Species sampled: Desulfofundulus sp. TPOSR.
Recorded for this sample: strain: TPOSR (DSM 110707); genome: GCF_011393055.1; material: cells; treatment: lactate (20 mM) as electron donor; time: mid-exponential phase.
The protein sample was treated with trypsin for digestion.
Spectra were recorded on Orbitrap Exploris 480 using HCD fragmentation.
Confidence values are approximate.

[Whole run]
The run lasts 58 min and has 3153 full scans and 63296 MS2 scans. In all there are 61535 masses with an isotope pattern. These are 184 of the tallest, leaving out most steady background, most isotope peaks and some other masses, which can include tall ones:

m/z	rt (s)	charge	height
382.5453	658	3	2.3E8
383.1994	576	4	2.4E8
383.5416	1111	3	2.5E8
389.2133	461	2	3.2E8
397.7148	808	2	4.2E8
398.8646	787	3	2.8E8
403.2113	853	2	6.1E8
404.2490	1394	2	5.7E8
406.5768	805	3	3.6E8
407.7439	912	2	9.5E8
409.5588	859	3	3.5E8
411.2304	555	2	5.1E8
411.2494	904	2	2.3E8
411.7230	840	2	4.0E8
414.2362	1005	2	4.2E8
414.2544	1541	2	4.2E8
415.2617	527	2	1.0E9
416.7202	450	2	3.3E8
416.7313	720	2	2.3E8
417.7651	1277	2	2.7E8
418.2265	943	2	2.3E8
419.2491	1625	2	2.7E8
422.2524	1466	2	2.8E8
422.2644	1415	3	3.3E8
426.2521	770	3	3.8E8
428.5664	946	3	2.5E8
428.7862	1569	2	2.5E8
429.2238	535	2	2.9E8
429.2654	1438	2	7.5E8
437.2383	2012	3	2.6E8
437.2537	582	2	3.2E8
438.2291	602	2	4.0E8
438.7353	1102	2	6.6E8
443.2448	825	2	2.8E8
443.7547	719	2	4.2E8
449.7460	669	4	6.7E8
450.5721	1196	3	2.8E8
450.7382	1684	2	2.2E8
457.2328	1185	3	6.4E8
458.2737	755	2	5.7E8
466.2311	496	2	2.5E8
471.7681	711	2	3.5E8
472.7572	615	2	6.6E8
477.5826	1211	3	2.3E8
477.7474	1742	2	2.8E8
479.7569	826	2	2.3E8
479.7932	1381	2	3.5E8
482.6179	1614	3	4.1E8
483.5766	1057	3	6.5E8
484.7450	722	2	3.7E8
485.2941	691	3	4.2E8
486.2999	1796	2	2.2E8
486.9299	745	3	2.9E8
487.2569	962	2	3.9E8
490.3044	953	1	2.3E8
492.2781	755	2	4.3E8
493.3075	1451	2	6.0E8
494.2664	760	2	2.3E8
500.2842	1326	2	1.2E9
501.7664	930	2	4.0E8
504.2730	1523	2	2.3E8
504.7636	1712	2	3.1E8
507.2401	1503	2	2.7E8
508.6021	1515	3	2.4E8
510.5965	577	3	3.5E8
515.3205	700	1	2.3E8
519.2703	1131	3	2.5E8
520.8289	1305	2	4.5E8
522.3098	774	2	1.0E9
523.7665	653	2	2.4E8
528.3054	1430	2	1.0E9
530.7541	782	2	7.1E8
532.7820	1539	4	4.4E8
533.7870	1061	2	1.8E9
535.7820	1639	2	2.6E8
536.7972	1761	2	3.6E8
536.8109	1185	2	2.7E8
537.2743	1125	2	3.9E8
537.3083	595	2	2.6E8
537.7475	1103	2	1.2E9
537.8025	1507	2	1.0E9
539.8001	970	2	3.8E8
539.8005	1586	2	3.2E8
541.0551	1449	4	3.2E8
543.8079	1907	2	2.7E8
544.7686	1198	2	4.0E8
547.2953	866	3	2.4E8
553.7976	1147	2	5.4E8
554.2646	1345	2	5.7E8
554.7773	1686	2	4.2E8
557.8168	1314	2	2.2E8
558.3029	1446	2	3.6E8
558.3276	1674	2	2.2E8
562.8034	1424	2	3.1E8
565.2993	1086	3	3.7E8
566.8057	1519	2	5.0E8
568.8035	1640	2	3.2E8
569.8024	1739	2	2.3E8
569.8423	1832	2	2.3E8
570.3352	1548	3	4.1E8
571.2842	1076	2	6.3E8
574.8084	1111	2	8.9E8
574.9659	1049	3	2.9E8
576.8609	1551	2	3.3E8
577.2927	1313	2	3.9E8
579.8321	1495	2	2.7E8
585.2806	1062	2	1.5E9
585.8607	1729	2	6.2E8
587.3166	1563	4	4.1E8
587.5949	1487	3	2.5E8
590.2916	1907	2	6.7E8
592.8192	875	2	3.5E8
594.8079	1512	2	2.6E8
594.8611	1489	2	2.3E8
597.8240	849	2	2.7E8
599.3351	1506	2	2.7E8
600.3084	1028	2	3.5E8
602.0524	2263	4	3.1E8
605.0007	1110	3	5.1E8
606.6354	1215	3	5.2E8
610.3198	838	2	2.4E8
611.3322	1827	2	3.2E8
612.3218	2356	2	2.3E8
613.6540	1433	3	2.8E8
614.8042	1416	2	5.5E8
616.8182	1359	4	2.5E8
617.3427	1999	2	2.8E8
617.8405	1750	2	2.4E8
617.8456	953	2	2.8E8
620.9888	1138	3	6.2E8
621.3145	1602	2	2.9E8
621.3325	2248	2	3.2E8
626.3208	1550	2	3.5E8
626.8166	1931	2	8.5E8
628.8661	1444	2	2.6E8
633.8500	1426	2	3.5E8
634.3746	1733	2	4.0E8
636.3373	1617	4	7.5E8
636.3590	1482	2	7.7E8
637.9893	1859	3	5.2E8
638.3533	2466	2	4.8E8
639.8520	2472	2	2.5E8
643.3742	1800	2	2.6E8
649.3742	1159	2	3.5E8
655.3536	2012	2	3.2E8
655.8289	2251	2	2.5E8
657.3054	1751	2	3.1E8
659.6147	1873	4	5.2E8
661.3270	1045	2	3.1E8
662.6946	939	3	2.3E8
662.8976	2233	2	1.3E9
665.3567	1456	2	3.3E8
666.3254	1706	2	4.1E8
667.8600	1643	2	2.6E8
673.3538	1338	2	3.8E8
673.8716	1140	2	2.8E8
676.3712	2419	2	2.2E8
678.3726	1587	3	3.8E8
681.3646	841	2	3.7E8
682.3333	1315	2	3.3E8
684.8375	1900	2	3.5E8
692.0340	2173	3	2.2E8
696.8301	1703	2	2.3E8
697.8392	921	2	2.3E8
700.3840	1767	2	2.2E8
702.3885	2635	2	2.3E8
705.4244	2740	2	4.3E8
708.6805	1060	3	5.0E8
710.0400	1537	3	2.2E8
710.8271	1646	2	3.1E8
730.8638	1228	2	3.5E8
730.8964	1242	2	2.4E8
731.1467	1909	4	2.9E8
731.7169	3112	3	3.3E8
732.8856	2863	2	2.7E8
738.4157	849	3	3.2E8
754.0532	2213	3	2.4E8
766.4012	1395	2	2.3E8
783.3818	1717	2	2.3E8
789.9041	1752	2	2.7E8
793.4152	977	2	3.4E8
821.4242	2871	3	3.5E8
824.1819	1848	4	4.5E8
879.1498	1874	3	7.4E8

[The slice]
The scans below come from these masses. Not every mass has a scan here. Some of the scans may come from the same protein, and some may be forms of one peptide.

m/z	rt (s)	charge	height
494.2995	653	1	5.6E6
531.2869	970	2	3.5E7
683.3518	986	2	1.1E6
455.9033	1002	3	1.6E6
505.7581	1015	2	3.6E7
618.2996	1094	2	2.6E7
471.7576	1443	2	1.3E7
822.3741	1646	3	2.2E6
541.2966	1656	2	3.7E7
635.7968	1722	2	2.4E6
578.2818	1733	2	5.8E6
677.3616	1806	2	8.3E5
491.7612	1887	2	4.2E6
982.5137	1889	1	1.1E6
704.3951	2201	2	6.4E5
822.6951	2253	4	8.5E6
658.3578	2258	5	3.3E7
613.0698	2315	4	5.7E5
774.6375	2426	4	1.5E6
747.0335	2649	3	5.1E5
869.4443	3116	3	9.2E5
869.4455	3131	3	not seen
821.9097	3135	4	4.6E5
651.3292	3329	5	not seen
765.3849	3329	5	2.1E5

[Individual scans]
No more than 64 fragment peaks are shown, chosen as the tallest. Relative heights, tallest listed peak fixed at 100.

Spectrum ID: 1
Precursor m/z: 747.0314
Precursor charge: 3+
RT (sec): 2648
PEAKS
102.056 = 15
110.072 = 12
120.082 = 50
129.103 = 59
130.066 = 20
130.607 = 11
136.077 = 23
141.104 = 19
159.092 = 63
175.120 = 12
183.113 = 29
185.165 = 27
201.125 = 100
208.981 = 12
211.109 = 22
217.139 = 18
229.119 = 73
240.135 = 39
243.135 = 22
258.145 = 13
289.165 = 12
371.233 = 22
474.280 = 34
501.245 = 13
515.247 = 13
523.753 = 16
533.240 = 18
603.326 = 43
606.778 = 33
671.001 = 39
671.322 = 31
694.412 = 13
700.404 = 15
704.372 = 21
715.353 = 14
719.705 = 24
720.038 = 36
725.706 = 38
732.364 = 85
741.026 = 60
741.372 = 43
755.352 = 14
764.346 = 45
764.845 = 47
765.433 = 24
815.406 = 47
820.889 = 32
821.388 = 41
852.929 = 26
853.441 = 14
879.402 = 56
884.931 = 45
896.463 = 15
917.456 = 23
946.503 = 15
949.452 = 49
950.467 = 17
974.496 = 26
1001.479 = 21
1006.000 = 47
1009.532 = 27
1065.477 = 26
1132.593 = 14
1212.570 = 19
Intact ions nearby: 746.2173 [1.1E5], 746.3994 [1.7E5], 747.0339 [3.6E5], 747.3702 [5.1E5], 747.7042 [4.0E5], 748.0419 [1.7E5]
Shortlist: {"EVIEKIWEFWM(ox)EEGKNR": 0.90}
Protein: a variant or close relative of Dissimilatory sulfite reductase alpha subunit (SAMN02745219_00872, A0A1M6D9M2, Desulfofundulus thermosubterraneus)
Matched peaks: 201.125 [a2]; 732.364 [y6]; 229.119 [b2]; 159.092 [immonium W]; 741.026 [p-H2O³⁺]; 879.402 [y7]; 120.082 [immonium F]; 949.452 [y14²⁺]; 1006.000 [y15²⁺]; 764.845 [y11²⁺ 13C]; 815.406 [y7-CH4SO]; 764.346 [y11²⁺]; 884.931 [y13²⁺]; 603.326 [y5]; 741.372 [p-NH3³⁺]; 821.388 [y12²⁺ 13C]; 671.001 [y15³⁺]; 240.135 [internal EK-H2O]; 725.706 [p-CH4SO³⁺]; 474.280 [y4]; 606.778 [y9²⁺]; 820.889 [y12²⁺]; 1009.532 [b8-H2O]; 852.929 [y13-CH4SO²⁺]; 1065.477 [y8]; 917.456 [y14-CH4SO²⁺]; 211.109 [b2-H2O]; 371.233 [internal IEK]; 243.135 [internal IE]; 1001.479 [y8-CH4SO]; 1212.570 [y9]; 533.240 [y8²⁺]; 102.056 [a1]; 694.412 [b6-H2O]; 501.245 [y8-CH4SO²⁺]; 258.145 [internal EK]; 175.120 [y1]; 289.165 [y2]

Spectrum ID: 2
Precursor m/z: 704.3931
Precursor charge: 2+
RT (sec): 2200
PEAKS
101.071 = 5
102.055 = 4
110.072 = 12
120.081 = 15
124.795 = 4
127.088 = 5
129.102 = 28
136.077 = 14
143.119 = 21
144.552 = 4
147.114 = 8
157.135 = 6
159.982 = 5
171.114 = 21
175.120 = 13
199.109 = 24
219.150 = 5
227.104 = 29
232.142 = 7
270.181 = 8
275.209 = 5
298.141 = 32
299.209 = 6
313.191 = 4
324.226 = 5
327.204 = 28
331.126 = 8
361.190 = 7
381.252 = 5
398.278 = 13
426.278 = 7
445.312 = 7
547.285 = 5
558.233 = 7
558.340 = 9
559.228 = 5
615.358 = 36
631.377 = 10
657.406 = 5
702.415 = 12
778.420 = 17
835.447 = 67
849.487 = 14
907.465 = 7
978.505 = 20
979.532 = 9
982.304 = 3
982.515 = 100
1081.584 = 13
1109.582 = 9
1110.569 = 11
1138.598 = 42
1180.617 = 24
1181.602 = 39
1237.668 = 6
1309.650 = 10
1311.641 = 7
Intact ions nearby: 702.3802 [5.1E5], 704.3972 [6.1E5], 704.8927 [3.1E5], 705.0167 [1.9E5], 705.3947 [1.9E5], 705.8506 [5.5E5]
Shortlist: {"GIVGVFGYGGGVIGR": 0.99}
Protein: Dissimilatory sulfite reductase alpha subunit (SAMN02745219_00872, A0A1M6D9M2, Desulfofundulus thermosubterraneus)
Matched peaks: 982.515 [y10]; 835.447 [y9]; 1138.598 [y12]; 615.358 [y7]; 327.204 [b4]; 171.114 [b2]; 143.119 [a2]; 778.420 [y8]; 120.081 [immonium F]; 136.077 [immonium Y]; 1081.584 [y11]; 175.120 [y1]; 398.278 [a5]; 558.340 [y6]; 270.181 [b3]; 426.278 [b5]; 361.190 [internal GVFG]; 232.142 [y2]; 907.465 [b10]; 1237.668 [y13]; 299.209 [a4]

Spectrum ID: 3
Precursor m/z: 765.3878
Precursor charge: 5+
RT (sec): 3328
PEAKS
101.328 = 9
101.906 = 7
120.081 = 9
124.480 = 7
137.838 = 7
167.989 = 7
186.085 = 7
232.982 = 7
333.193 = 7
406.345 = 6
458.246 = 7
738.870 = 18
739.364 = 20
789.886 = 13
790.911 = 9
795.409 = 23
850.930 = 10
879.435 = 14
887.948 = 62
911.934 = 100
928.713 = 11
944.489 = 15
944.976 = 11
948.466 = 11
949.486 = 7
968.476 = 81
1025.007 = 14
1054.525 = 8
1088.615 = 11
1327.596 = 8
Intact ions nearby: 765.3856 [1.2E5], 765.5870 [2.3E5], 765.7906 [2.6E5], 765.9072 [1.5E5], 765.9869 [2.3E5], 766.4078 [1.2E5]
Shortlist: {"LADDRMMIDRYVVEDLLGQLELSFKDGETHWK": 0.60}
Protein: Dissimilatory sulfite reductase alpha subunit (SAMN02745219_00872, A0A1M6D9M2, Desulfofundulus thermosubterraneus), if the peptide is right
Matched peaks: 911.934 [b15²⁺]; 968.476 [b16²⁺]; 887.948 [y15²⁺]; 795.409 [y13²⁺]; 739.364 [y6-H2O]; 738.870 [y12²⁺]; 944.489 [y16²⁺]; 1025.007 [b17²⁺]; 879.435 [y15-NH3²⁺]; 789.886 [b13²⁺]; 850.930 [y14-NH3²⁺]; 120.081 [immonium F]; 333.193 [y2]

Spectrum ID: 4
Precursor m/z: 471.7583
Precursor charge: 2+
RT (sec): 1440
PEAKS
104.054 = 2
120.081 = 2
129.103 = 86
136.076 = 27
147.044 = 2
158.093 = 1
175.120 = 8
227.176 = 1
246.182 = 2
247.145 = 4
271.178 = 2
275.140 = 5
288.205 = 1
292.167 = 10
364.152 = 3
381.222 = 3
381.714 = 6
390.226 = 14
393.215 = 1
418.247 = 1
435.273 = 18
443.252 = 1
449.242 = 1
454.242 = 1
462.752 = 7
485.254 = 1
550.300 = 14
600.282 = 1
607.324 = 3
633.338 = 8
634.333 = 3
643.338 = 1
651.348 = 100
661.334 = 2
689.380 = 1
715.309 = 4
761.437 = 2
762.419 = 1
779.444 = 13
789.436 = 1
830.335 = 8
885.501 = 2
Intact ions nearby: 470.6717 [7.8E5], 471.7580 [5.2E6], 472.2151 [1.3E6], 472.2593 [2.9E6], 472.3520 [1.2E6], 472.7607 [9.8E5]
Shortlist: {"YKTDFLR": 0.99}
Protein: a variant or close relative of Dissimilatory sulfite reductase alpha subunit (SAMN02745219_00872, A0A1M6D9M2, Desulfofundulus thermosubterraneus)
Matched peaks: 651.348 [y5]; 136.076 [immonium Y]; 435.273 [y3]; 550.300 [y4]; 390.226 [y6²⁺]; 779.444 [y6]; 292.167 [b2]; 175.120 [y1]; 633.338 [y5-H2O]; 462.752 [p-H2O²⁺]; 381.714 [y6-NH3²⁺]; 275.140 [b2-NH3]; 381.222 [y6-H2O²⁺]; 364.152 [internal TDF]; 271.178 [y2-NH3]; 120.081 [immonium F]; 761.437 [y6-H2O]; 393.215 [b3]; 762.419 [y6-NH3]; 288.205 [y2]; 158.093 [y1-NH3]; 418.247 [y3-NH3]

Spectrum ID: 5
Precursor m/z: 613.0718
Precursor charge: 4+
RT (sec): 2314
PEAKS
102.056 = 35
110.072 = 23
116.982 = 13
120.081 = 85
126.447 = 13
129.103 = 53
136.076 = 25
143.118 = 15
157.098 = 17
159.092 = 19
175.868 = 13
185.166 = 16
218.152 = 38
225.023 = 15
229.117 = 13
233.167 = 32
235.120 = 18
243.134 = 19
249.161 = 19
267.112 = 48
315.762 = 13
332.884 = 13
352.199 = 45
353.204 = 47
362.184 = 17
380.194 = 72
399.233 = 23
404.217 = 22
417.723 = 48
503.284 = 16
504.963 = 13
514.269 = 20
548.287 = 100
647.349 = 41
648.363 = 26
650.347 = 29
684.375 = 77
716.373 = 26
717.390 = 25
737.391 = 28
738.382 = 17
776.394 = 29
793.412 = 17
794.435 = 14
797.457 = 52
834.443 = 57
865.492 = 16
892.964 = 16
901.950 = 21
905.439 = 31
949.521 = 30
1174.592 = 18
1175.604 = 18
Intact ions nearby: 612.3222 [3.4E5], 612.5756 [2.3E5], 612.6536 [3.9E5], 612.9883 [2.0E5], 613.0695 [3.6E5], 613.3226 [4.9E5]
Shortlist: {"HEIPAVEELEKGPWPSFVADAK": 0.90}
Protein: Dissimilatory sulfite reductase alpha subunit (SAMN02745219_00872, A0A1M6D9M2, Desulfofundulus thermosubterraneus)
Matched peaks: 548.287 [b5]; 120.081 [immonium F]; 380.194 [b3]; 834.443 [y8]; 129.103 [y1-H2O]; 267.112 [b2]; 417.723 [y8²⁺]; 352.199 [a3]; 647.349 [b6]; 218.152 [y2]; 102.056 [immonium E]; 905.439 [b8]; 650.347 [y6]; 776.394 [b7]; 737.391 [y7]; 716.373 [y13²⁺]; 110.072 [immonium H]; 404.217 [y4]; 901.950 [y16²⁺]; 159.092 [immonium W]; 243.134 [internal EI]; 1175.604 [y11 13C]; 1174.592 [y11]; 362.184 [b3-H2O]; 503.284 [y5]; 892.964 [y16-H2O²⁺]; 229.117 [internal VE]

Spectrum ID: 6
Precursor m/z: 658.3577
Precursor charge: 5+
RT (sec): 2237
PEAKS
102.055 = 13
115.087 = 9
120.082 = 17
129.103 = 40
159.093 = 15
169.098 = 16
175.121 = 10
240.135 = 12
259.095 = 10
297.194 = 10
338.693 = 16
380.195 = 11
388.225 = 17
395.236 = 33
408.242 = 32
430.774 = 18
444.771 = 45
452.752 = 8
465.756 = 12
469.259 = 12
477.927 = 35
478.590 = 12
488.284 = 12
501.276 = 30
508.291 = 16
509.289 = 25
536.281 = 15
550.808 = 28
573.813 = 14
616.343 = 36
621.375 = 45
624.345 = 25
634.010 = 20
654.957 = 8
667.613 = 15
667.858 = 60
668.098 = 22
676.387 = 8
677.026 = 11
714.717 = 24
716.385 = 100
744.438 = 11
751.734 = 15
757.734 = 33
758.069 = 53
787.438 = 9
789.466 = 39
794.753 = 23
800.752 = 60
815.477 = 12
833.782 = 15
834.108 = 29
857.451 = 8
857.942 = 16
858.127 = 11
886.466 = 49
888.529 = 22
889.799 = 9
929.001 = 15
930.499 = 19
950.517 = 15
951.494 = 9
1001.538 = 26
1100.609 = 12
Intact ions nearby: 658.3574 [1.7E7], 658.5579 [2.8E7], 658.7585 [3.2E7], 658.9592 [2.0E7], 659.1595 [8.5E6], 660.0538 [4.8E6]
Shortlist: {"IKHEIPAVEELEKGPWPSFVADAKQEALR": 0.99}
Protein: Dissimilatory sulfite reductase alpha subunit (SAMN02745219_00872, A0A1M6D9M2, Desulfofundulus thermosubterraneus)
Matched peaks: 716.385 [y13²⁺]; 800.752 [y21³⁺]; 667.858 [y12²⁺]; 758.069 [y20³⁺ 13C]; 886.466 [y16²⁺]; 444.771 [b8²⁺]; 621.375 [b5]; 789.466 [b7]; 616.343 [y5]; 477.927 [y13³⁺]; 757.734 [y20³⁺]; 395.236 [b7²⁺]; 408.242 [y7²⁺]; 501.276 [y9²⁺]; 550.808 [y10²⁺]; 1001.538 [y9]; 509.289 [b9²⁺]; 624.345 [y11²⁺]; 714.717 [y19³⁺]; 888.529 [b8]; 634.010 [y17³⁺]; 930.499 [y8]; 120.082 [immonium F]; 169.098 [internal PA]; 857.942 [y15²⁺]; 508.291 [b4]; 929.001 [b16²⁺]; 950.517 [y17²⁺]; 159.093 [immonium W]; 573.813 [b10²⁺]; 102.055 [immonium E]; 815.477 [y7]; 1100.609 [y10]; 488.284 [y4]; 465.756 [y8²⁺]; 469.259 [internal KGPW]; 744.438 [y6]; 380.195 [internal HEI]; 677.026 [y18³⁺]; 175.121 [y1]; 259.095 [internal EE]; 787.438 [b14²⁺]; 889.799 [y24³⁺]; 654.957 [p-NH3⁵⁺]; 857.451 [y23³⁺]

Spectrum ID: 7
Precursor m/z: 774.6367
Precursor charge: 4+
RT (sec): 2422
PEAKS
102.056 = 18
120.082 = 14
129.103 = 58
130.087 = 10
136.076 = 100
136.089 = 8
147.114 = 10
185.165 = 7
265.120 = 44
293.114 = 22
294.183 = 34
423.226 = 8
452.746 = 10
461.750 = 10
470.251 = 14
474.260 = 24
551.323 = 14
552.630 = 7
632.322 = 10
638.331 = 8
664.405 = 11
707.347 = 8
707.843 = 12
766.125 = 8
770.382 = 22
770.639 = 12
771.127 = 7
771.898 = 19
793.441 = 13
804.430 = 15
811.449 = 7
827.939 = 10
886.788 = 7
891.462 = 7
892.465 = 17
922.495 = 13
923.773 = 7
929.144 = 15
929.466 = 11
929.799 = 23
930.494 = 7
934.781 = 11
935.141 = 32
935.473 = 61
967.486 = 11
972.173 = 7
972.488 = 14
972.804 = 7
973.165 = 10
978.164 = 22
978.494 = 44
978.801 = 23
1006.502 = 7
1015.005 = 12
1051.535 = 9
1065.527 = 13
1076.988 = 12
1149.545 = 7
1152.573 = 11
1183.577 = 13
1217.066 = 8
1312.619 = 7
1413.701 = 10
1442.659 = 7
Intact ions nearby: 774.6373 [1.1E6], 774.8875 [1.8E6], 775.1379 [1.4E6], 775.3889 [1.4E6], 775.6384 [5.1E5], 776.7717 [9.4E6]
Shortlist: {"YEELRIYTDEELKNFTEEELKEFK": 0.99}
Protein: Dissimilatory sulfite reductase alpha subunit (SAMN02745219_00872, A0A1M6D9M2, Desulfofundulus thermosubterraneus)
Matched peaks: 136.076 [immonium Y]; 935.473 [y22³⁺ 13C]; 129.103 [y1-H2O]; 978.494 [y23³⁺ 13C]; 265.120 [a2]; 294.183 [y2]; 935.141 [y22³⁺]; 770.382 [p-NH3⁴⁺]; 293.114 [b2]; 978.164 [y23³⁺]; 102.056 [immonium E]; 892.465 [y14²⁺]; 804.430 [b6]; 120.082 [immonium F]; 551.323 [y4]; 972.488 [b15²⁺]; 793.441 [y6]; 922.495 [y7]; 1183.577 [b9]; 770.639 [p-NH3⁴⁺ 13C]; 707.843 [y11²⁺ 13C]; 967.486 [b7]; 664.405 [y5]; 1152.573 [y9]; 934.781 [b22³⁺]; 827.939 [y13²⁺]; 1413.701 [y11]; 130.087 [y1-NH3]; 461.750 [y7²⁺]; 147.114 [y1]; 452.746 [y7-H2O²⁺]; 1051.535 [y8]; 638.331 [y15³⁺]; 423.226 [y3]; 707.347 [y11²⁺]; 1312.619 [b10]

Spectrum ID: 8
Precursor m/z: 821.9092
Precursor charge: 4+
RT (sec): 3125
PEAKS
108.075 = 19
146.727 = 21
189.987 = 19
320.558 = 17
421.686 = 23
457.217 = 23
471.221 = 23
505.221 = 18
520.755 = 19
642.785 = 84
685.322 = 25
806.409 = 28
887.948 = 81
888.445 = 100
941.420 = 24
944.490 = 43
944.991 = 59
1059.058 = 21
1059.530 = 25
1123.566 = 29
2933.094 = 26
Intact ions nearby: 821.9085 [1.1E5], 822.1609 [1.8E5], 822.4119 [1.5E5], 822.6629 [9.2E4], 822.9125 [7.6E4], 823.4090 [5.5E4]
Shortlist: {"M(ox)M(ox)IDRYVVEDLLGQLELSFKDGETHWK": 0.60}
Protein: Dissimilatory sulfite reductase alpha subunit (SAMN02745219_00872, A0A1M6D9M2, Desulfofundulus thermosubterraneus), if the peptide is right
Matched peaks: 888.445 [y15²⁺ 13C]; 642.785 [b10²⁺]; 887.948 [y15²⁺]; 944.991 [y16²⁺ 13C]; 944.490 [y16²⁺]; 941.420 [b7]; 421.686 [b6²⁺]; 471.221 [b7²⁺]; 520.755 [b8²⁺]

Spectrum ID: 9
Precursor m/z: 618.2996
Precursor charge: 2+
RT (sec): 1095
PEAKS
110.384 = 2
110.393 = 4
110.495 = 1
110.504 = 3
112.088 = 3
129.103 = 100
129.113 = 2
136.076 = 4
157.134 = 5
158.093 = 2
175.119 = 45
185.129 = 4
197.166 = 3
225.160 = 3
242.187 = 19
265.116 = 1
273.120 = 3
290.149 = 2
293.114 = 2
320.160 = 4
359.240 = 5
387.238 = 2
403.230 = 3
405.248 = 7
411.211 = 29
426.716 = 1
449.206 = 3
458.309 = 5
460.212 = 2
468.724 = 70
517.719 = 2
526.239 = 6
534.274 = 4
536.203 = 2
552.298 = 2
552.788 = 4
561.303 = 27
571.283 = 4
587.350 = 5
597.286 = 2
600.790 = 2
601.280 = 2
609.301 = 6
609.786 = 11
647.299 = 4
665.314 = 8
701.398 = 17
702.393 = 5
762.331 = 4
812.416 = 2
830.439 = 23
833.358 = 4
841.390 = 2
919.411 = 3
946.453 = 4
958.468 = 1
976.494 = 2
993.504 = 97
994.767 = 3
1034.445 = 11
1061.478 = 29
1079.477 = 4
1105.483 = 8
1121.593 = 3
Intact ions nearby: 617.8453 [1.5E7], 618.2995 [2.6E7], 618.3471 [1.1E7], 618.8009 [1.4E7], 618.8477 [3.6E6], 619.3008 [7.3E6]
Shortlist: {"LADDRMMIDR": 0.99}
Protein: Dissimilatory sulfite reductase alpha subunit (SAMN02745219_00872, A0A1M6D9M2, Desulfofundulus thermosubterraneus)
Matched peaks: 468.724 [y7²⁺]; 175.119 [y1]; 411.211 [y6²⁺]; 1061.478 [b9]; 1034.445 [y8-NH3]; 609.786 [p-NH3²⁺]; 1105.483 [y9-NH3]; 665.314 [y5]; 526.239 [y8²⁺]; 609.301 [p-H2O²⁺]; 157.134 [a2]; 534.274 [y4]; 946.453 [b8]; 833.358 [b7]; 571.283 [b5]; 647.299 [y5-H2O]; 185.129 [b2]; 403.230 [y3]; 273.120 [y2-NH3]; 919.411 [y7-NH3]; 112.088 [immonium R-NH3]; 517.719 [y8-NH3²⁺]; 158.093 [y1-NH3]; 290.149 [y2]; 129.113 [immonium R]; 460.212 [y7-NH3²⁺]

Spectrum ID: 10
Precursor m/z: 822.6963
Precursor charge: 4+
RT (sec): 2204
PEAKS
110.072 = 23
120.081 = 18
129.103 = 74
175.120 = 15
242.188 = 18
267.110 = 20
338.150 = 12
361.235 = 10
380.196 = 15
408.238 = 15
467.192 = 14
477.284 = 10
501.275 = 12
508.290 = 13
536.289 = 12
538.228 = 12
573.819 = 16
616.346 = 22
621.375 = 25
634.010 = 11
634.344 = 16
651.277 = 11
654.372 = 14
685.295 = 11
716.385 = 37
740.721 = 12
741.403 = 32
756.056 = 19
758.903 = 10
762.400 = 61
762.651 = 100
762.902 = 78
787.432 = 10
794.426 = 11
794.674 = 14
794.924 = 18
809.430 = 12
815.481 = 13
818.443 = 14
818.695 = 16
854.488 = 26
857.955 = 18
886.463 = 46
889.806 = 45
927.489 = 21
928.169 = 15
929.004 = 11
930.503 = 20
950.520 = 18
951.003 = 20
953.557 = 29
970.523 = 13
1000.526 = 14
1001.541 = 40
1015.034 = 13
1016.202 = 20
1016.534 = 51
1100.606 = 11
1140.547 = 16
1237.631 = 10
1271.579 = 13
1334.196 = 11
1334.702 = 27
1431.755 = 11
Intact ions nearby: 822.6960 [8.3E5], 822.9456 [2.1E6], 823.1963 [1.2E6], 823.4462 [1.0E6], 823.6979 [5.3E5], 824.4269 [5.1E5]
The same neutral mass as scan 6, at another charge. The peaks in common include that scan's y9²⁺, y10, y13²⁺, y15²⁺, y16²⁺, y17²⁺, y17³⁺ and y24³⁺.
Shortlist: {"IKHEIPAVEELEKGPWPSFVADAKQEALR": 0.99}
Protein: Dissimilatory sulfite reductase alpha subunit (SAMN02745219_00872, A0A1M6D9M2, Desulfofundulus thermosubterraneus)
Matched peaks: 762.651 [y27⁴⁺ 13C]; 762.902 [y27⁴⁺ 13C2]; 762.400 [y27⁴⁺]; 1016.534 [y27³⁺ 13C]; 886.463 [y16²⁺]; 889.806 [y24³⁺]; 1001.541 [y9]; 716.385 [y13²⁺]; 1334.702 [y12]; 621.375 [b5]; 110.072 [immonium H]; 616.346 [y5]; 927.489 [y25³⁺]; 930.503 [y8]; 1016.202 [y27³⁺]; 267.110 [internal HE]; 857.955 [y15²⁺]; 950.520 [y17²⁺]; 120.081 [immonium F]; 794.924 [y28⁴⁺ 13C2]; 242.188 [b2]; 573.819 [b10²⁺]; 818.695 [p-NH3⁴⁺ 13C]; 634.344 [y17³⁺ 13C]; 380.196 [internal HEI]; 408.238 [y7²⁺]; 175.120 [y1]; 794.674 [y28⁴⁺ 13C]; 818.443 [p-NH3⁴⁺]; 1015.034 [y18²⁺]; 815.481 [y7]; 970.523 [y26³⁺]; 508.290 [b4]; 501.275 [y9²⁺]; 809.430 [y14²⁺]; 929.004 [b16²⁺]; 1100.606 [y10]; 1431.755 [y13]; 634.010 [y17³⁺]; 1334.196 [y24²⁺]; 794.426 [y28⁴⁺]; 787.432 [b14²⁺]; 361.235 [b3-H2O]

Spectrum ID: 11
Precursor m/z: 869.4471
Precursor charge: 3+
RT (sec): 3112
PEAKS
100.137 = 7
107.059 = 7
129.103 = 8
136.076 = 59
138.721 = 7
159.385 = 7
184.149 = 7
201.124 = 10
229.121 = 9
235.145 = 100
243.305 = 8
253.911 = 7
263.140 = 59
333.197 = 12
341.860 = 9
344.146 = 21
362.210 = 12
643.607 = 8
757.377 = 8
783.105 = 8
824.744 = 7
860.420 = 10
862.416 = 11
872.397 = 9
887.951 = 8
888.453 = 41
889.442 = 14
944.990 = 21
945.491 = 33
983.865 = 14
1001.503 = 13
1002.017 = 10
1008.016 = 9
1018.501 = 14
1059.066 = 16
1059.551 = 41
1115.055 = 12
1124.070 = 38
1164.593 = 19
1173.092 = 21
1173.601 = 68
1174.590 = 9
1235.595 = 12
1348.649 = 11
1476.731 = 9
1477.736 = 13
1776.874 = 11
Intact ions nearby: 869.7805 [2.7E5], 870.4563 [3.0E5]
Shortlist: {"YVVEDLLGQLELSFKDGETHWK": 0.90}
Protein: Dissimilatory sulfite reductase alpha subunit (SAMN02745219_00872, A0A1M6D9M2, Desulfofundulus thermosubterraneus)
Matched peaks: 235.145 [a2]; 263.140 [b2]; 136.076 [immonium Y]; 945.491 [b17-NH3²⁺]; 944.990 [b17-H2O²⁺]; 344.146 [internal VED]; 1018.501 [b18²⁺]; 1477.736 [y12 13C]; 362.210 [b3]; 333.197 [y2]; 872.397 [y7]; 1476.731 [y12]; 129.103 [y1-H2O]; 887.951 [y15²⁺]; 757.377 [y6]

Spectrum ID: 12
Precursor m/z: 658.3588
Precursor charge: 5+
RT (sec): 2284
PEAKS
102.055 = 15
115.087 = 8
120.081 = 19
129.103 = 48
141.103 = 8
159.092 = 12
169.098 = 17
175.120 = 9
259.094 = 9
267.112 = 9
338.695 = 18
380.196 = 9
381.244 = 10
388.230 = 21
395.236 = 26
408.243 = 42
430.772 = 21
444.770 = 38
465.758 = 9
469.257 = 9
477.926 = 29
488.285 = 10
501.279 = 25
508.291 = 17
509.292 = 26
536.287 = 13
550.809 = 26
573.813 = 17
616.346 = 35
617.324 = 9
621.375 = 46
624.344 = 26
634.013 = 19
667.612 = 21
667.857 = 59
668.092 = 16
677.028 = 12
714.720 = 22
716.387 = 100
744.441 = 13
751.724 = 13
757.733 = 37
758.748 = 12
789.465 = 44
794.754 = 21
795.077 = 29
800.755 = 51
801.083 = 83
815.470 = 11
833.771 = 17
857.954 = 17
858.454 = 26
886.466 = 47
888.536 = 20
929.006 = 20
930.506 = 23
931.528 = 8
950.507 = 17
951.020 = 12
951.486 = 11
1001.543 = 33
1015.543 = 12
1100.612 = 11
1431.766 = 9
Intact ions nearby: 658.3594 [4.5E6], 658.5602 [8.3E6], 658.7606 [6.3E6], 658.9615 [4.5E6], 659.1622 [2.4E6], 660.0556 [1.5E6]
The same neutral mass as scan 10, at another charge. Shared peaks include that scan's y9²⁺, y10, y13, y13²⁺, y15²⁺, y16²⁺, y17²⁺ and y17³⁺.
Shortlist: {"IKHEIPAVEELEKGPWPSFVADAKQEALR": 0.99}
Protein: Dissimilatory sulfite reductase alpha subunit (SAMN02745219_00872, A0A1M6D9M2, Desulfofundulus thermosubterraneus)
Matched peaks: 716.387 [y13²⁺]; 801.083 [y21³⁺ 13C]; 667.857 [y12²⁺]; 800.755 [y21³⁺]; 886.466 [y16²⁺]; 621.375 [b5]; 789.465 [b7]; 408.243 [y7²⁺]; 444.770 [b8²⁺]; 757.733 [y20³⁺]; 616.346 [y5]; 1001.543 [y9]; 477.926 [y13³⁺]; 395.236 [b7²⁺]; 550.809 [y10²⁺]; 509.292 [b9²⁺]; 858.454 [y15²⁺ 13C]; 624.344 [y11²⁺]; 501.279 [y9²⁺]; 930.506 [y8]; 714.720 [y19³⁺]; 888.536 [b8]; 929.006 [b16²⁺]; 634.013 [y17³⁺]; 120.081 [immonium F]; 857.954 [y15²⁺]; 573.813 [b10²⁺]; 508.291 [b4]; 950.507 [y17²⁺]; 169.098 [internal PA]; 833.771 [y22³⁺]; 102.055 [immonium E]; 744.441 [y6]; 159.092 [immonium W]; 677.028 [y18³⁺]; 815.470 [y7]; 1100.612 [y10]; 488.285 [y4]; 267.112 [internal HE]; 469.257 [internal KGPW]; 1431.766 [y13]; 175.120 [y1]; 259.094 [internal EE]; 465.758 [y8²⁺]; 380.196 [internal HEI]; 141.103 [internal PA-CO]

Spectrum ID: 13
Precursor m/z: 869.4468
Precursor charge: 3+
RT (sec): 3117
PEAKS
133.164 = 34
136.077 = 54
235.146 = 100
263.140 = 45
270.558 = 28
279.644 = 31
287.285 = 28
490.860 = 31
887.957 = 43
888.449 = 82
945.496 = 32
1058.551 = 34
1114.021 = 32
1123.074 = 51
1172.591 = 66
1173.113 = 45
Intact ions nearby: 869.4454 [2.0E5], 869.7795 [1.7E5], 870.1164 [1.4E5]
Shortlist: {"YVVEDLLGQLELSFKDGETHWK": 0.60}
Protein: Dissimilatory sulfite reductase alpha subunit (SAMN02745219_00872, A0A1M6D9M2, Desulfofundulus thermosubterraneus), if the peptide is right
Matched peaks: 235.146 [a2]; 1172.591 [y20²⁺]; 136.077 [immonium Y]; 1123.074 [y19²⁺]; 263.140 [b2]; 887.957 [y15²⁺]; 1058.551 [y18²⁺]; 945.496 [b17-NH3²⁺]

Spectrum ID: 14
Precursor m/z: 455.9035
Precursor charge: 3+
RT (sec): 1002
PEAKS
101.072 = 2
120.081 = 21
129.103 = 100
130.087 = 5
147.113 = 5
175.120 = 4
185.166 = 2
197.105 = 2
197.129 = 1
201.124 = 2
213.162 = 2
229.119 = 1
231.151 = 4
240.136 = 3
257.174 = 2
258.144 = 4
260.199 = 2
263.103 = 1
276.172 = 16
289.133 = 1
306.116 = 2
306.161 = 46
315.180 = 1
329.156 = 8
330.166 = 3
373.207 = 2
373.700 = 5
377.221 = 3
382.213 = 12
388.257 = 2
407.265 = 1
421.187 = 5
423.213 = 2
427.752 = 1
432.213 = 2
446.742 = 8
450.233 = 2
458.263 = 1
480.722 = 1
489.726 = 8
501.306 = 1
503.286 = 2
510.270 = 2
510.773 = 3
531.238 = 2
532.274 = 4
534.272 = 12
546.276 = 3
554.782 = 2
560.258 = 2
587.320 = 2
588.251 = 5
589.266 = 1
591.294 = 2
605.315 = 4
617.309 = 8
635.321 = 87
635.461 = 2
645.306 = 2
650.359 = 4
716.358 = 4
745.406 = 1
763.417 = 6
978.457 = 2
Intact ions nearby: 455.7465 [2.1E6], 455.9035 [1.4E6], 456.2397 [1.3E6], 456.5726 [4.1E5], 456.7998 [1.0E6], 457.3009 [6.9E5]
Shortlist: {"GRDW(ox)GKFDIQK": 0.90}
Protein: a variant or close relative of Dissimilatory sulfite reductase alpha subunit (SAMN02745219_00872, A0A1M6D9M2, Desulfofundulus thermosubterraneus)
Matched peaks: 129.103 [y1-H2O]; 120.081 [immonium F]; 489.726 [b8²⁺]; 329.156 [b3]; 147.113 [y1]; 588.251 [b5]; 130.087 [y1-NH3]; 258.144 [y2-NH3]; 650.359 [y5]; 716.358 [b6]; 546.276 [b9²⁺]; 510.773 [y8-NH3²⁺]; 423.213 [b7-H2O²⁺]; 503.286 [y4]; 101.072 [immonium Q]; 560.258 [a5]; 432.213 [b7²⁺]; 531.238 [b4]; 510.270 [y8-H2O²⁺]; 388.257 [y3]; 450.233 [p-NH3³⁺]; 978.457 [b8]; 197.105 [b2-NH3]; 480.722 [b8-H2O²⁺]

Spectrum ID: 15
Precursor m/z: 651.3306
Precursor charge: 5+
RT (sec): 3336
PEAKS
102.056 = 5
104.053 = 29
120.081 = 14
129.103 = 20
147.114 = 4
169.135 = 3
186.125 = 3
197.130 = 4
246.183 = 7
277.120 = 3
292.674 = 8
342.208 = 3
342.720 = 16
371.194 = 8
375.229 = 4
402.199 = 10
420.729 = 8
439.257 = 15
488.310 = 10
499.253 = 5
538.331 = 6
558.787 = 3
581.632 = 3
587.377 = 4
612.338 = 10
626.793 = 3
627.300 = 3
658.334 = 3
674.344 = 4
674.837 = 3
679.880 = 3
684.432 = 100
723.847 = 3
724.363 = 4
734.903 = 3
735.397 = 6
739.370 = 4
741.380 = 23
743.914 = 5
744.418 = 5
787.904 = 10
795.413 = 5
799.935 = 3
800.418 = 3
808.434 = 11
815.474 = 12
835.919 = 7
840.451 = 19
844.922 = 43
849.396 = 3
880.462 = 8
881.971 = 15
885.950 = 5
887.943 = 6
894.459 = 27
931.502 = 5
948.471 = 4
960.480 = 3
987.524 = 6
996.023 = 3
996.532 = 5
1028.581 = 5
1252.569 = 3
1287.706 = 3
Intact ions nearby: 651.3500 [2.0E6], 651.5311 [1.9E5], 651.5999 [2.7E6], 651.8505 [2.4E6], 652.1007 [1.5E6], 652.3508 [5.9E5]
Shortlist: {"MMIDRYVVEDLLGQLELSFKDGETHWK": 0.60}
Protein: Dissimilatory sulfite reductase alpha subunit (SAMN02745219_00872, A0A1M6D9M2, Desulfofundulus thermosubterraneus), if the peptide is right
Matched peaks: 104.053 [immonium M]; 129.103 [y1-H2O]; 120.081 [immonium F]; 880.462 [b15-NH3²⁺]; 887.943 [y15²⁺]; 102.056 [immonium E]; 795.413 [y13²⁺]; 739.370 [y6-H2O]; 674.344 [y11²⁺]; 147.114 [y1]; 627.300 [b10²⁺ 13C]; 1252.569 [b10]; 626.793 [b10²⁺]
Likely interfering peptide: TGKDPLEVFEQAMKNVMPVLEVK/4 at m/z 651.35, with 246.183 [y2]; 375.229 [y3]; 402.199 [b4]; 488.310 [y4]; 499.253 [b5]; 587.377 [y5]; 612.338 [b6]; 684.432 [y6]; 741.380 [b7]; 815.474 [y7]; 840.451 [b8]; 987.524 [b9]; 1028.581 [y9]

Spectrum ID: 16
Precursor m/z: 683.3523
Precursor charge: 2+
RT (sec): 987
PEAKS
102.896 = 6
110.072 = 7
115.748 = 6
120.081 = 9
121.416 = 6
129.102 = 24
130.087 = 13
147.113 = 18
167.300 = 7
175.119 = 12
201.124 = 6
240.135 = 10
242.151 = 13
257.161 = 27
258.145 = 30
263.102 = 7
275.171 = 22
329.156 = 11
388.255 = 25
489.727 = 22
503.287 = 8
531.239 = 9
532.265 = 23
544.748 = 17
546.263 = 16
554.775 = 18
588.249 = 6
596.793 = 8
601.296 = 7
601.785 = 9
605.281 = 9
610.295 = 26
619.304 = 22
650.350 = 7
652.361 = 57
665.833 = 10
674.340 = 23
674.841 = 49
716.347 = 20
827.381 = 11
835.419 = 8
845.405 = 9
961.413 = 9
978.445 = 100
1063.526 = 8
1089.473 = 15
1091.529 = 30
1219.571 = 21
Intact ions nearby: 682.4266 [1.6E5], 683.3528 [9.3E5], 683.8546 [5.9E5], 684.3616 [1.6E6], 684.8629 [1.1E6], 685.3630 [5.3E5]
The same neutral mass as scan 14, in a different charge state and at about the same time. Recurring here: that scan's b6, b8, b8²⁺, b9²⁺, y1, y3, y4 and y5.
Shortlist: {"GRDW(ox)GKFDIQK": 0.90}
Protein: a variant or close relative of Dissimilatory sulfite reductase alpha subunit (SAMN02745219_00872, A0A1M6D9M2, Desulfofundulus thermosubterraneus)
Matched peaks: 978.445 [b8]; 674.841 [p-NH3²⁺]; 1091.529 [b9]; 258.145 [y2-NH3]; 257.161 [y2-H2O]; 610.295 [b10²⁺]; 388.255 [y3]; 129.102 [y1-H2O]; 674.340 [p-H2O²⁺]; 275.171 [y2]; 489.727 [b8²⁺]; 1219.571 [b10]; 716.347 [b6]; 147.113 [y1]; 546.263 [b9²⁺]; 242.151 [internal IQ]; 130.087 [y1-NH3]; 329.156 [b3]; 531.239 [b4]; 120.081 [immonium F]; 845.405 [b7-H2O]; 961.413 [b8-NH3]; 601.785 [b10-NH3²⁺]; 503.287 [y4]; 1063.526 [a9]; 650.350 [y5]; 263.102 [internal FD]; 601.296 [b10-H2O²⁺]; 588.249 [b5]

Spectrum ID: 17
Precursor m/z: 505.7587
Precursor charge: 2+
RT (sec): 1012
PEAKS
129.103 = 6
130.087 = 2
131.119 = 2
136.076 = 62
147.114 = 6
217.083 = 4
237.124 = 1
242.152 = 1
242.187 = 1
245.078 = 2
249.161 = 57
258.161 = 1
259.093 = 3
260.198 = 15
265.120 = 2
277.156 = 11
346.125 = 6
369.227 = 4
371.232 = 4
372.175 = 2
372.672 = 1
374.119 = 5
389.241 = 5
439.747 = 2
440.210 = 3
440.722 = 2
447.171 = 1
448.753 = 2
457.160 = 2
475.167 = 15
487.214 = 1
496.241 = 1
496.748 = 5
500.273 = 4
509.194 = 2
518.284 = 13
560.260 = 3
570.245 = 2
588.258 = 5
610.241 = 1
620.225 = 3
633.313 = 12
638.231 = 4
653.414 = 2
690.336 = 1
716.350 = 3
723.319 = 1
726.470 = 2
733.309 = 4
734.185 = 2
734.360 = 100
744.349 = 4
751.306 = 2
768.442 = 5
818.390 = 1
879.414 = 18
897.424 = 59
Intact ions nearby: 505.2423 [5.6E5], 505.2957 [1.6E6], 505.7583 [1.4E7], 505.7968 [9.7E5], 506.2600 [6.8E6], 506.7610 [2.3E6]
Shortlist: {"IYTDEELK": 0.99}
Protein: Dissimilatory sulfite reductase alpha subunit (SAMN02745219_00872, A0A1M6D9M2, Desulfofundulus thermosubterraneus)
Matched peaks: 734.360 [y6]; 136.076 [immonium Y]; 897.424 [y7]; 249.161 [a2]; 879.414 [y7-H2O]; 260.198 [y2]; 475.167 [internal TDEE]; 518.284 [y4]; 633.313 [y5]; 277.156 [b2]; 346.125 [internal TDE]; 147.114 [y1]; 129.103 [y1-H2O]; 374.119 [internal DEE]; 389.241 [y3]; 496.748 [p-H2O²⁺]; 371.232 [y3-H2O]; 217.083 [internal TD]; 733.309 [b6-H2O]; 500.273 [y4-H2O]; 259.093 [internal EE]; 716.350 [y6-H2O]; 440.210 [y7-H2O²⁺]; 130.087 [y1-NH3]; 265.120 [internal YT]; 372.175 [internal EEL]; 245.078 [internal DE]; 509.194 [internal YTDE]; 242.187 [y2-H2O]; 237.124 [internal YT-CO]

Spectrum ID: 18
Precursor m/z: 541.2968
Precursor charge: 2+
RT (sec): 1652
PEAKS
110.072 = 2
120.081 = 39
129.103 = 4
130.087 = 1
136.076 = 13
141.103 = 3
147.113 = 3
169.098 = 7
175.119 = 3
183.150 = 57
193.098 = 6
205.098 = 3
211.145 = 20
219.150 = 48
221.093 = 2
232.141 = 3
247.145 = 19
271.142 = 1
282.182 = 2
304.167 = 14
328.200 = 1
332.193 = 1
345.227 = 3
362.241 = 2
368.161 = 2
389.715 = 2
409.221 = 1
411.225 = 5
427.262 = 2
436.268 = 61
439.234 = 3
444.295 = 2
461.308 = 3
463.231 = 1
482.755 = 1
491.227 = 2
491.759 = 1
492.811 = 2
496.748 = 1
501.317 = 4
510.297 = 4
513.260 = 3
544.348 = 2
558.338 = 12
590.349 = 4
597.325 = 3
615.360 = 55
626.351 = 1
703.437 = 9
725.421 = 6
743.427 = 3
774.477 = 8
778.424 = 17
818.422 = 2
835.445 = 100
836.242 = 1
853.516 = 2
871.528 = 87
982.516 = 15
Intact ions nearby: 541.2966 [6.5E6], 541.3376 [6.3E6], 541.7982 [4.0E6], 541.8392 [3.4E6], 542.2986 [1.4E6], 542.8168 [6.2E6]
Compared with scan 2, the neutral mass is about 326.19 Da lighter. The peaks in common include that scan's y1, y2, y6, y7, y8, y9 and y10.
Shortlist: {"VFGYGGGVIGR": 0.99}
Protein: Dissimilatory sulfite reductase alpha subunit (SAMN02745219_00872, A0A1M6D9M2, Desulfofundulus thermosubterraneus)
Matched peaks: 835.445 [y9]; 615.360 [y7]; 219.150 [a2]; 120.081 [immonium F]; 247.145 [b2]; 778.424 [y8]; 982.516 [y10]; 304.167 [b3]; 136.076 [immonium Y]; 558.338 [y6]; 193.098 [internal GY-CO]; 501.317 [y5]; 345.227 [y3]; 232.141 [y2]; 205.098 [internal FG]; 175.119 [y1]; 221.093 [internal GY]; 818.422 [y9-NH3]; 389.715 [y8²⁺]; 444.295 [y4]; 368.161 [internal FGY]; 491.759 [y10²⁺]; 328.200 [y3-NH3]; 271.142 [internal GGGV]

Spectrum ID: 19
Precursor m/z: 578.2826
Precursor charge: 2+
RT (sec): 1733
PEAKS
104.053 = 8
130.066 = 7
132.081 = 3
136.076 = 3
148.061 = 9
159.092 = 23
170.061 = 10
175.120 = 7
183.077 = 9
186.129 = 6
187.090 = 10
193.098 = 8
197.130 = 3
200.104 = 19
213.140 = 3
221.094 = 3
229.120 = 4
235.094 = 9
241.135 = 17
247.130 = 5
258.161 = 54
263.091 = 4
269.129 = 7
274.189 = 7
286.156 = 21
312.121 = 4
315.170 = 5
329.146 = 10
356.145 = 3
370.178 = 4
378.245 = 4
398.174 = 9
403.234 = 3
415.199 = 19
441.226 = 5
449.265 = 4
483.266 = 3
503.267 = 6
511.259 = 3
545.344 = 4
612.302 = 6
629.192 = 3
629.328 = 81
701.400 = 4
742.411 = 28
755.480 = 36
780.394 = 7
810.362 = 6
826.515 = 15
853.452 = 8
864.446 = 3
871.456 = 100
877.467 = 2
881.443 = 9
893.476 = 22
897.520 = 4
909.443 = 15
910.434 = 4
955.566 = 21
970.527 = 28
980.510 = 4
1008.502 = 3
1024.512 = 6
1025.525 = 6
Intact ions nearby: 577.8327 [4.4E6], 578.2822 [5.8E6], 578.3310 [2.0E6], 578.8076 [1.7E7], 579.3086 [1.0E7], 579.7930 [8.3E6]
Shortlist: {"MMIDRYVVE": 0.85}
Protein: Dissimilatory sulfite reductase alpha subunit (SAMN02745219_00872, A0A1M6D9M2, Desulfofundulus thermosubterraneus)
Matched peaks: 893.476 [y7]; 909.443 [b7]; 148.061 [y1]; 881.443 [a7]; 235.094 [a2]; 104.053 [immonium M]; 780.394 [y6]; 810.362 [b6]; 1024.512 [y8]; 247.130 [y2]; 263.091 [b2]; 980.510 [a8]; 229.120 [y2-H2O]; 1008.502 [b8]; 136.076 [immonium Y]

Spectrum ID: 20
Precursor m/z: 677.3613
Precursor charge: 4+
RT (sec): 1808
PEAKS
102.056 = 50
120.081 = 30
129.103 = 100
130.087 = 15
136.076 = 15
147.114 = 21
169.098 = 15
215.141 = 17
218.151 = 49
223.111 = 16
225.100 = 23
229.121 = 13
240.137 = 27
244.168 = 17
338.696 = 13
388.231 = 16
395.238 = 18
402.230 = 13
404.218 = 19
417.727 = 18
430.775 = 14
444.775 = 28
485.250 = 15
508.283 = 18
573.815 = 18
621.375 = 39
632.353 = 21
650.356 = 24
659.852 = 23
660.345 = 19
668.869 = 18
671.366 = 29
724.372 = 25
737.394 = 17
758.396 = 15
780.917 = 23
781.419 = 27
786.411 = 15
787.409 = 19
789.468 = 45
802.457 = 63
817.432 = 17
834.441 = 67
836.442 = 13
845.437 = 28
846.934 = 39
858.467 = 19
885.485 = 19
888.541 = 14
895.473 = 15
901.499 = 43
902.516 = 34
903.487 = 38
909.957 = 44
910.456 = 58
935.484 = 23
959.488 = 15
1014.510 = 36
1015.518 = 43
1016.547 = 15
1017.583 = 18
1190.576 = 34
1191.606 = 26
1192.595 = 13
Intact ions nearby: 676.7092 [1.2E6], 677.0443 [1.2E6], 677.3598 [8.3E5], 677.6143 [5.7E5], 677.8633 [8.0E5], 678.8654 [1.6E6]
Relative to scan 5, the neutral mass is about 257.16 Da heavier. Recurring here: that scan's y2, y4, y6, y7, y8 and y8²⁺.
Shortlist: {"IKHEIPAVEELEKGPW(ox)PSFVADAK": 0.65, "IKHEIPAVEELEKGP(ox)WPSFVADAK": 0.10}
Protein: Dissimilatory sulfite reductase alpha subunit (SAMN02745219_00872, A0A1M6D9M2, Desulfofundulus thermosubterraneus), if the peptide is right
Matched peaks, assuming the first: 129.103 [y1-H2O]; 834.441 [y8]; 910.456 [y16²⁺ 13C]; 102.056 [immonium E]; 218.151 [y2]; 789.468 [b7]; 909.957 [y16²⁺]; 621.375 [b5]; 1190.576 [y11]; 120.081 [immonium F]; 845.437 [y15²⁺]; 444.775 [b8²⁺]; 781.419 [y14²⁺ 13C]; 724.372 [y13²⁺]; 650.356 [y6]; 780.917 [y14²⁺]; 659.852 [y12²⁺]; 632.353 [y6-H2O]; 147.114 [y1]; 404.218 [y4]; 508.283 [b4]; 395.238 [b7²⁺]; 417.727 [y8²⁺]; 1017.583 [b9]; 573.815 [b10²⁺]; 817.432 [y8-NH3]; 737.394 [y7]; 959.488 [y17²⁺]; 130.087 [y1-NH3]; 888.541 [b8]; 836.442 [y15-H2O²⁺]

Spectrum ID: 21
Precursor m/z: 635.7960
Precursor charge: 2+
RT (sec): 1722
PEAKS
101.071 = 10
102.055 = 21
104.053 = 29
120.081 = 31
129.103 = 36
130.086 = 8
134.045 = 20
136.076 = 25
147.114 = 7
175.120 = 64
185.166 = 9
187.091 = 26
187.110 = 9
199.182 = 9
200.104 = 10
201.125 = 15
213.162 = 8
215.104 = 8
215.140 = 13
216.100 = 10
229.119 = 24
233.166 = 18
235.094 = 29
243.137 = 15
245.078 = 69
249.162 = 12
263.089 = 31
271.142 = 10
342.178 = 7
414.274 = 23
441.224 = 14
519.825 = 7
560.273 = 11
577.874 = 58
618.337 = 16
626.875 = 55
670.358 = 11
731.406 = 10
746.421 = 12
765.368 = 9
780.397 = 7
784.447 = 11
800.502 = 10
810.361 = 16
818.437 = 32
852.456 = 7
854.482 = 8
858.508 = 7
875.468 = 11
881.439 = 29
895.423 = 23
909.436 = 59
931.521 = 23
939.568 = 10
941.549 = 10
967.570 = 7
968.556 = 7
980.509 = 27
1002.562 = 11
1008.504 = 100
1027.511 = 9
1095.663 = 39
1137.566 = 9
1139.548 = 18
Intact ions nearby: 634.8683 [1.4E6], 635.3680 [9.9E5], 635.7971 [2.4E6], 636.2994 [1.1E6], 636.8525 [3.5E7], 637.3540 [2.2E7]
Against scan 19, the neutral mass is about 115.03 Da heavier. Recurring here: scan 19's b2, b6, b7 and b8. Shifted by that mass: scan 19's y6 to 895.423 (y7 here), y8 to 1139.548 (y9 here).
Shortlist: {"MMIDRYVVED": 0.99}
Protein: Dissimilatory sulfite reductase alpha subunit (SAMN02745219_00872, A0A1M6D9M2, Desulfofundulus thermosubterraneus)
Matched peaks: 1008.504 [b8]; 245.078 [b2-H2O]; 909.436 [b7]; 263.089 [b2]; 235.094 [a2]; 104.053 [immonium M]; 881.439 [a7]; 980.509 [a8]; 136.076 [immonium Y]; 895.423 [y7]; 102.055 [immonium E]; 134.045 [y1]; 1139.548 [y9]; 810.361 [b6]; 560.273 [b9-H2O²⁺]; 780.397 [y6]

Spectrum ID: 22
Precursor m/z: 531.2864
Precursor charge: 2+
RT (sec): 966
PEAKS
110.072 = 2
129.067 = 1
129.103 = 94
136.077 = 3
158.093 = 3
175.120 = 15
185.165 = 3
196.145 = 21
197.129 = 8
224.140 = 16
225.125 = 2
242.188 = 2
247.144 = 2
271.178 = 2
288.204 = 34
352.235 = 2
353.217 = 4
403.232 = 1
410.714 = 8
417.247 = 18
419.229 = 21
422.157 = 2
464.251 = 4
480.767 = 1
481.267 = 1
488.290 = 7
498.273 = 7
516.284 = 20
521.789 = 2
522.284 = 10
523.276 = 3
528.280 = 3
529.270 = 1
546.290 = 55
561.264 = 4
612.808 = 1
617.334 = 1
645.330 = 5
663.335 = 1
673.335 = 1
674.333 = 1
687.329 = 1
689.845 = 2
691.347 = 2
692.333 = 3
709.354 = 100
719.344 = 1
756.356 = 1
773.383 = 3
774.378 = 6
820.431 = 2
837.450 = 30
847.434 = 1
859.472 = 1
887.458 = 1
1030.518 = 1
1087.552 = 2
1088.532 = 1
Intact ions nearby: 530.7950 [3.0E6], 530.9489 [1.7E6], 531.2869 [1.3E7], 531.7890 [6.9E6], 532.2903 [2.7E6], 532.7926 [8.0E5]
Shortlist: {"(pyro)-ELKYEELR": 0.75}
Protein: Dissimilatory sulfite reductase alpha subunit (SAMN02745219_00872, A0A1M6D9M2, Desulfofundulus thermosubterraneus), if the peptide is right
Matched peaks: 709.354 [y5]; 546.290 [y4]; 288.204 [y2]; 837.450 [y6]; 419.229 [y6²⁺]; 516.284 [b4]; 417.247 [y3]; 175.120 [y1]; 522.284 [p-H2O²⁺]; 410.714 [y6-NH3²⁺]; 197.129 [a2]; 488.290 [a4]; 498.273 [b4-H2O]; 774.378 [b6]; 645.330 [b5]; 353.217 [b3]; 528.280 [y4-H2O]; 158.093 [y1-NH3]; 136.077 [immonium Y]; 692.333 [y5-NH3]; 691.347 [y5-H2O]; 271.178 [y2-NH3]; 225.125 [b2]; 422.157 [internal YEE]; 820.431 [y6-NH3]; 242.188 [internal LK]; 617.334 [a5]; 756.356 [b6-H2O]; 887.458 [b7]

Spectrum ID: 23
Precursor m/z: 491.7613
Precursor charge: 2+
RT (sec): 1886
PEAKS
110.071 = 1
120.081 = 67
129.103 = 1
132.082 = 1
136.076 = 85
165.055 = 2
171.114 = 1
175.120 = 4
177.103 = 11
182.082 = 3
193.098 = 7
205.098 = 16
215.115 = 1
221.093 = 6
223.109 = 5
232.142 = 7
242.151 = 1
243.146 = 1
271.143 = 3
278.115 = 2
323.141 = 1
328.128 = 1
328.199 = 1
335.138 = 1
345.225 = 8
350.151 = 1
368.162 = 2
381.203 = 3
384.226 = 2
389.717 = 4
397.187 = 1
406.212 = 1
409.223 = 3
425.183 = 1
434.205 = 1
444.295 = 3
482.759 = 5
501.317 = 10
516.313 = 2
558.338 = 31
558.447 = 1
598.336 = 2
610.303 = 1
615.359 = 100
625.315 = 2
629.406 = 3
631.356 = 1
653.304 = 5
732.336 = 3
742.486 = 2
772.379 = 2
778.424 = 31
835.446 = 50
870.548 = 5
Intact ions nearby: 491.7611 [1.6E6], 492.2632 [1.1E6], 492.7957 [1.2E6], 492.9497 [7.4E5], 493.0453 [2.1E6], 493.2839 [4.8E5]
Relative to scan 18, this peptide measures about 99.07 Da lighter. Shared peaks include scan 18's y3, y4, y5, y6, y7, y8, y8²⁺ and y9. Shifted by that mass: scan 18's b3 to 205.098 (b2 here).
Shortlist: {"FGYGGGVIGR": 0.99}
Protein: Dissimilatory sulfite reductase alpha subunit (SAMN02745219_00872, A0A1M6D9M2, Desulfofundulus thermosubterraneus)
Matched peaks: 615.359 [y7]; 136.076 [immonium Y]; 120.081 [immonium F]; 835.446 [y9]; 558.338 [y6]; 778.424 [y8]; 205.098 [b2]; 177.103 [a2]; 501.317 [y5]; 345.225 [y3]; 232.142 [y2]; 193.098 [internal GY-CO]; 221.093 [internal GY]; 482.759 [p-H2O²⁺]; 389.717 [y8²⁺]; 175.120 [y1]; 271.143 [internal GGGV]; 381.203 [y8-NH3²⁺]; 444.295 [y4]; 278.115 [internal GYG]; 368.162 [b3]; 598.336 [y7-NH3]; 328.199 [y3-NH3]; 171.114 [internal IG]; 425.183 [b4]; 335.138 [internal GYGG]; 350.151 [b3-H2O]; 397.187 [a4]; 215.115 [y2-NH3]

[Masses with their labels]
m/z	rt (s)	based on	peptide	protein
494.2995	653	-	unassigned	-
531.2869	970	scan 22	(pyro)-ELKYEELR (uncertain)	Dissimilatory sulfite reductase alpha subunit (A0A1M6D9M2), if the peptide is right
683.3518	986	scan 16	GRDW(ox)GKFDIQK	a variant or close relative of Dissimilatory sulfite reductase alpha subunit (A0A1M6D9M2)
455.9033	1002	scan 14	GRDW(ox)GKFDIQK	a variant or close relative of Dissimilatory sulfite reductase alpha subunit (A0A1M6D9M2)
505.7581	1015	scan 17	IYTDEELK	Dissimilatory sulfite reductase alpha subunit (A0A1M6D9M2)
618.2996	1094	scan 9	LADDRMMIDR	Dissimilatory sulfite reductase alpha subunit (A0A1M6D9M2)
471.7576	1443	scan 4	YKTDFLR	a variant or close relative of Dissimilatory sulfite reductase alpha subunit (A0A1M6D9M2)
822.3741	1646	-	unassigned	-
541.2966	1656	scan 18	VFGYGGGVIGR	Dissimilatory sulfite reductase alpha subunit (A0A1M6D9M2)
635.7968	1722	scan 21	MMIDRYVVED	Dissimilatory sulfite reductase alpha subunit (A0A1M6D9M2)
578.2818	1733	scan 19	MMIDRYVVE	Dissimilatory sulfite reductase alpha subunit (A0A1M6D9M2)
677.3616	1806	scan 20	IKHEIPAVEELEKGPW(ox)PSFVADAK (uncertain)	Dissimilatory sulfite reductase alpha subunit (A0A1M6D9M2), if the peptide is right
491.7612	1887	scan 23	FGYGGGVIGR	Dissimilatory sulfite reductase alpha subunit (A0A1M6D9M2)
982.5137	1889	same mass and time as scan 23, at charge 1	FGYGGGVIGR	Dissimilatory sulfite reductase alpha subunit (A0A1M6D9M2)
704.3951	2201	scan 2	GIVGVFGYGGGVIGR	Dissimilatory sulfite reductase alpha subunit (A0A1M6D9M2)
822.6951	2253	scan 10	IKHEIPAVEELEKGPWPSFVADAKQEALR	Dissimilatory sulfite reductase alpha subunit (A0A1M6D9M2)
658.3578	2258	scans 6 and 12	IKHEIPAVEELEKGPWPSFVADAKQEALR	Dissimilatory sulfite reductase alpha subunit (A0A1M6D9M2)
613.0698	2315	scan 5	HEIPAVEELEKGPWPSFVADAK	Dissimilatory sulfite reductase alpha subunit (A0A1M6D9M2)
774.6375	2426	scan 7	YEELRIYTDEELKNFTEEELKEFK	Dissimilatory sulfite reductase alpha subunit (A0A1M6D9M2)
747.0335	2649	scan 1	EVIEKIWEFWM(ox)EEGKNR	a variant or close relative of Dissimilatory sulfite reductase alpha subunit (A0A1M6D9M2)
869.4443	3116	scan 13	YVVEDLLGQLELSFKDGETHWK (uncertain)	Dissimilatory sulfite reductase alpha subunit (A0A1M6D9M2), if the peptide is right
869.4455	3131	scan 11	YVVEDLLGQLELSFKDGETHWK	Dissimilatory sulfite reductase alpha subunit (A0A1M6D9M2)
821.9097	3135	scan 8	M(ox)M(ox)IDRYVVEDLLGQLELSFKDGETHWK (uncertain)	Dissimilatory sulfite reductase alpha subunit (A0A1M6D9M2), if the peptide is right
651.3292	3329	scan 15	MMIDRYVVEDLLGQLELSFKDGETHWK (uncertain)	Dissimilatory sulfite reductase alpha subunit (A0A1M6D9M2), if the peptide is right
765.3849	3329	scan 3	LADDRMMIDRYVVEDLLGQLELSFKDGETHWK (uncertain)	Dissimilatory sulfite reductase alpha subunit (A0A1M6D9M2), if the peptide is right

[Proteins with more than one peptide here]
- Scans 1, 2, 4, 5, 6, 7, 9, 10, 11, 12, 14, 16, 17, 18, 19, 21 and 23: 14 peptides of Dissimilatory sulfite reductase alpha subunit (SAMN02745219_00872, A0A1M6D9M2, Desulfofundulus thermosubterraneus) or of its close relatives. Scans 3, 8, 13, 15, 20 and 22 may belong here too.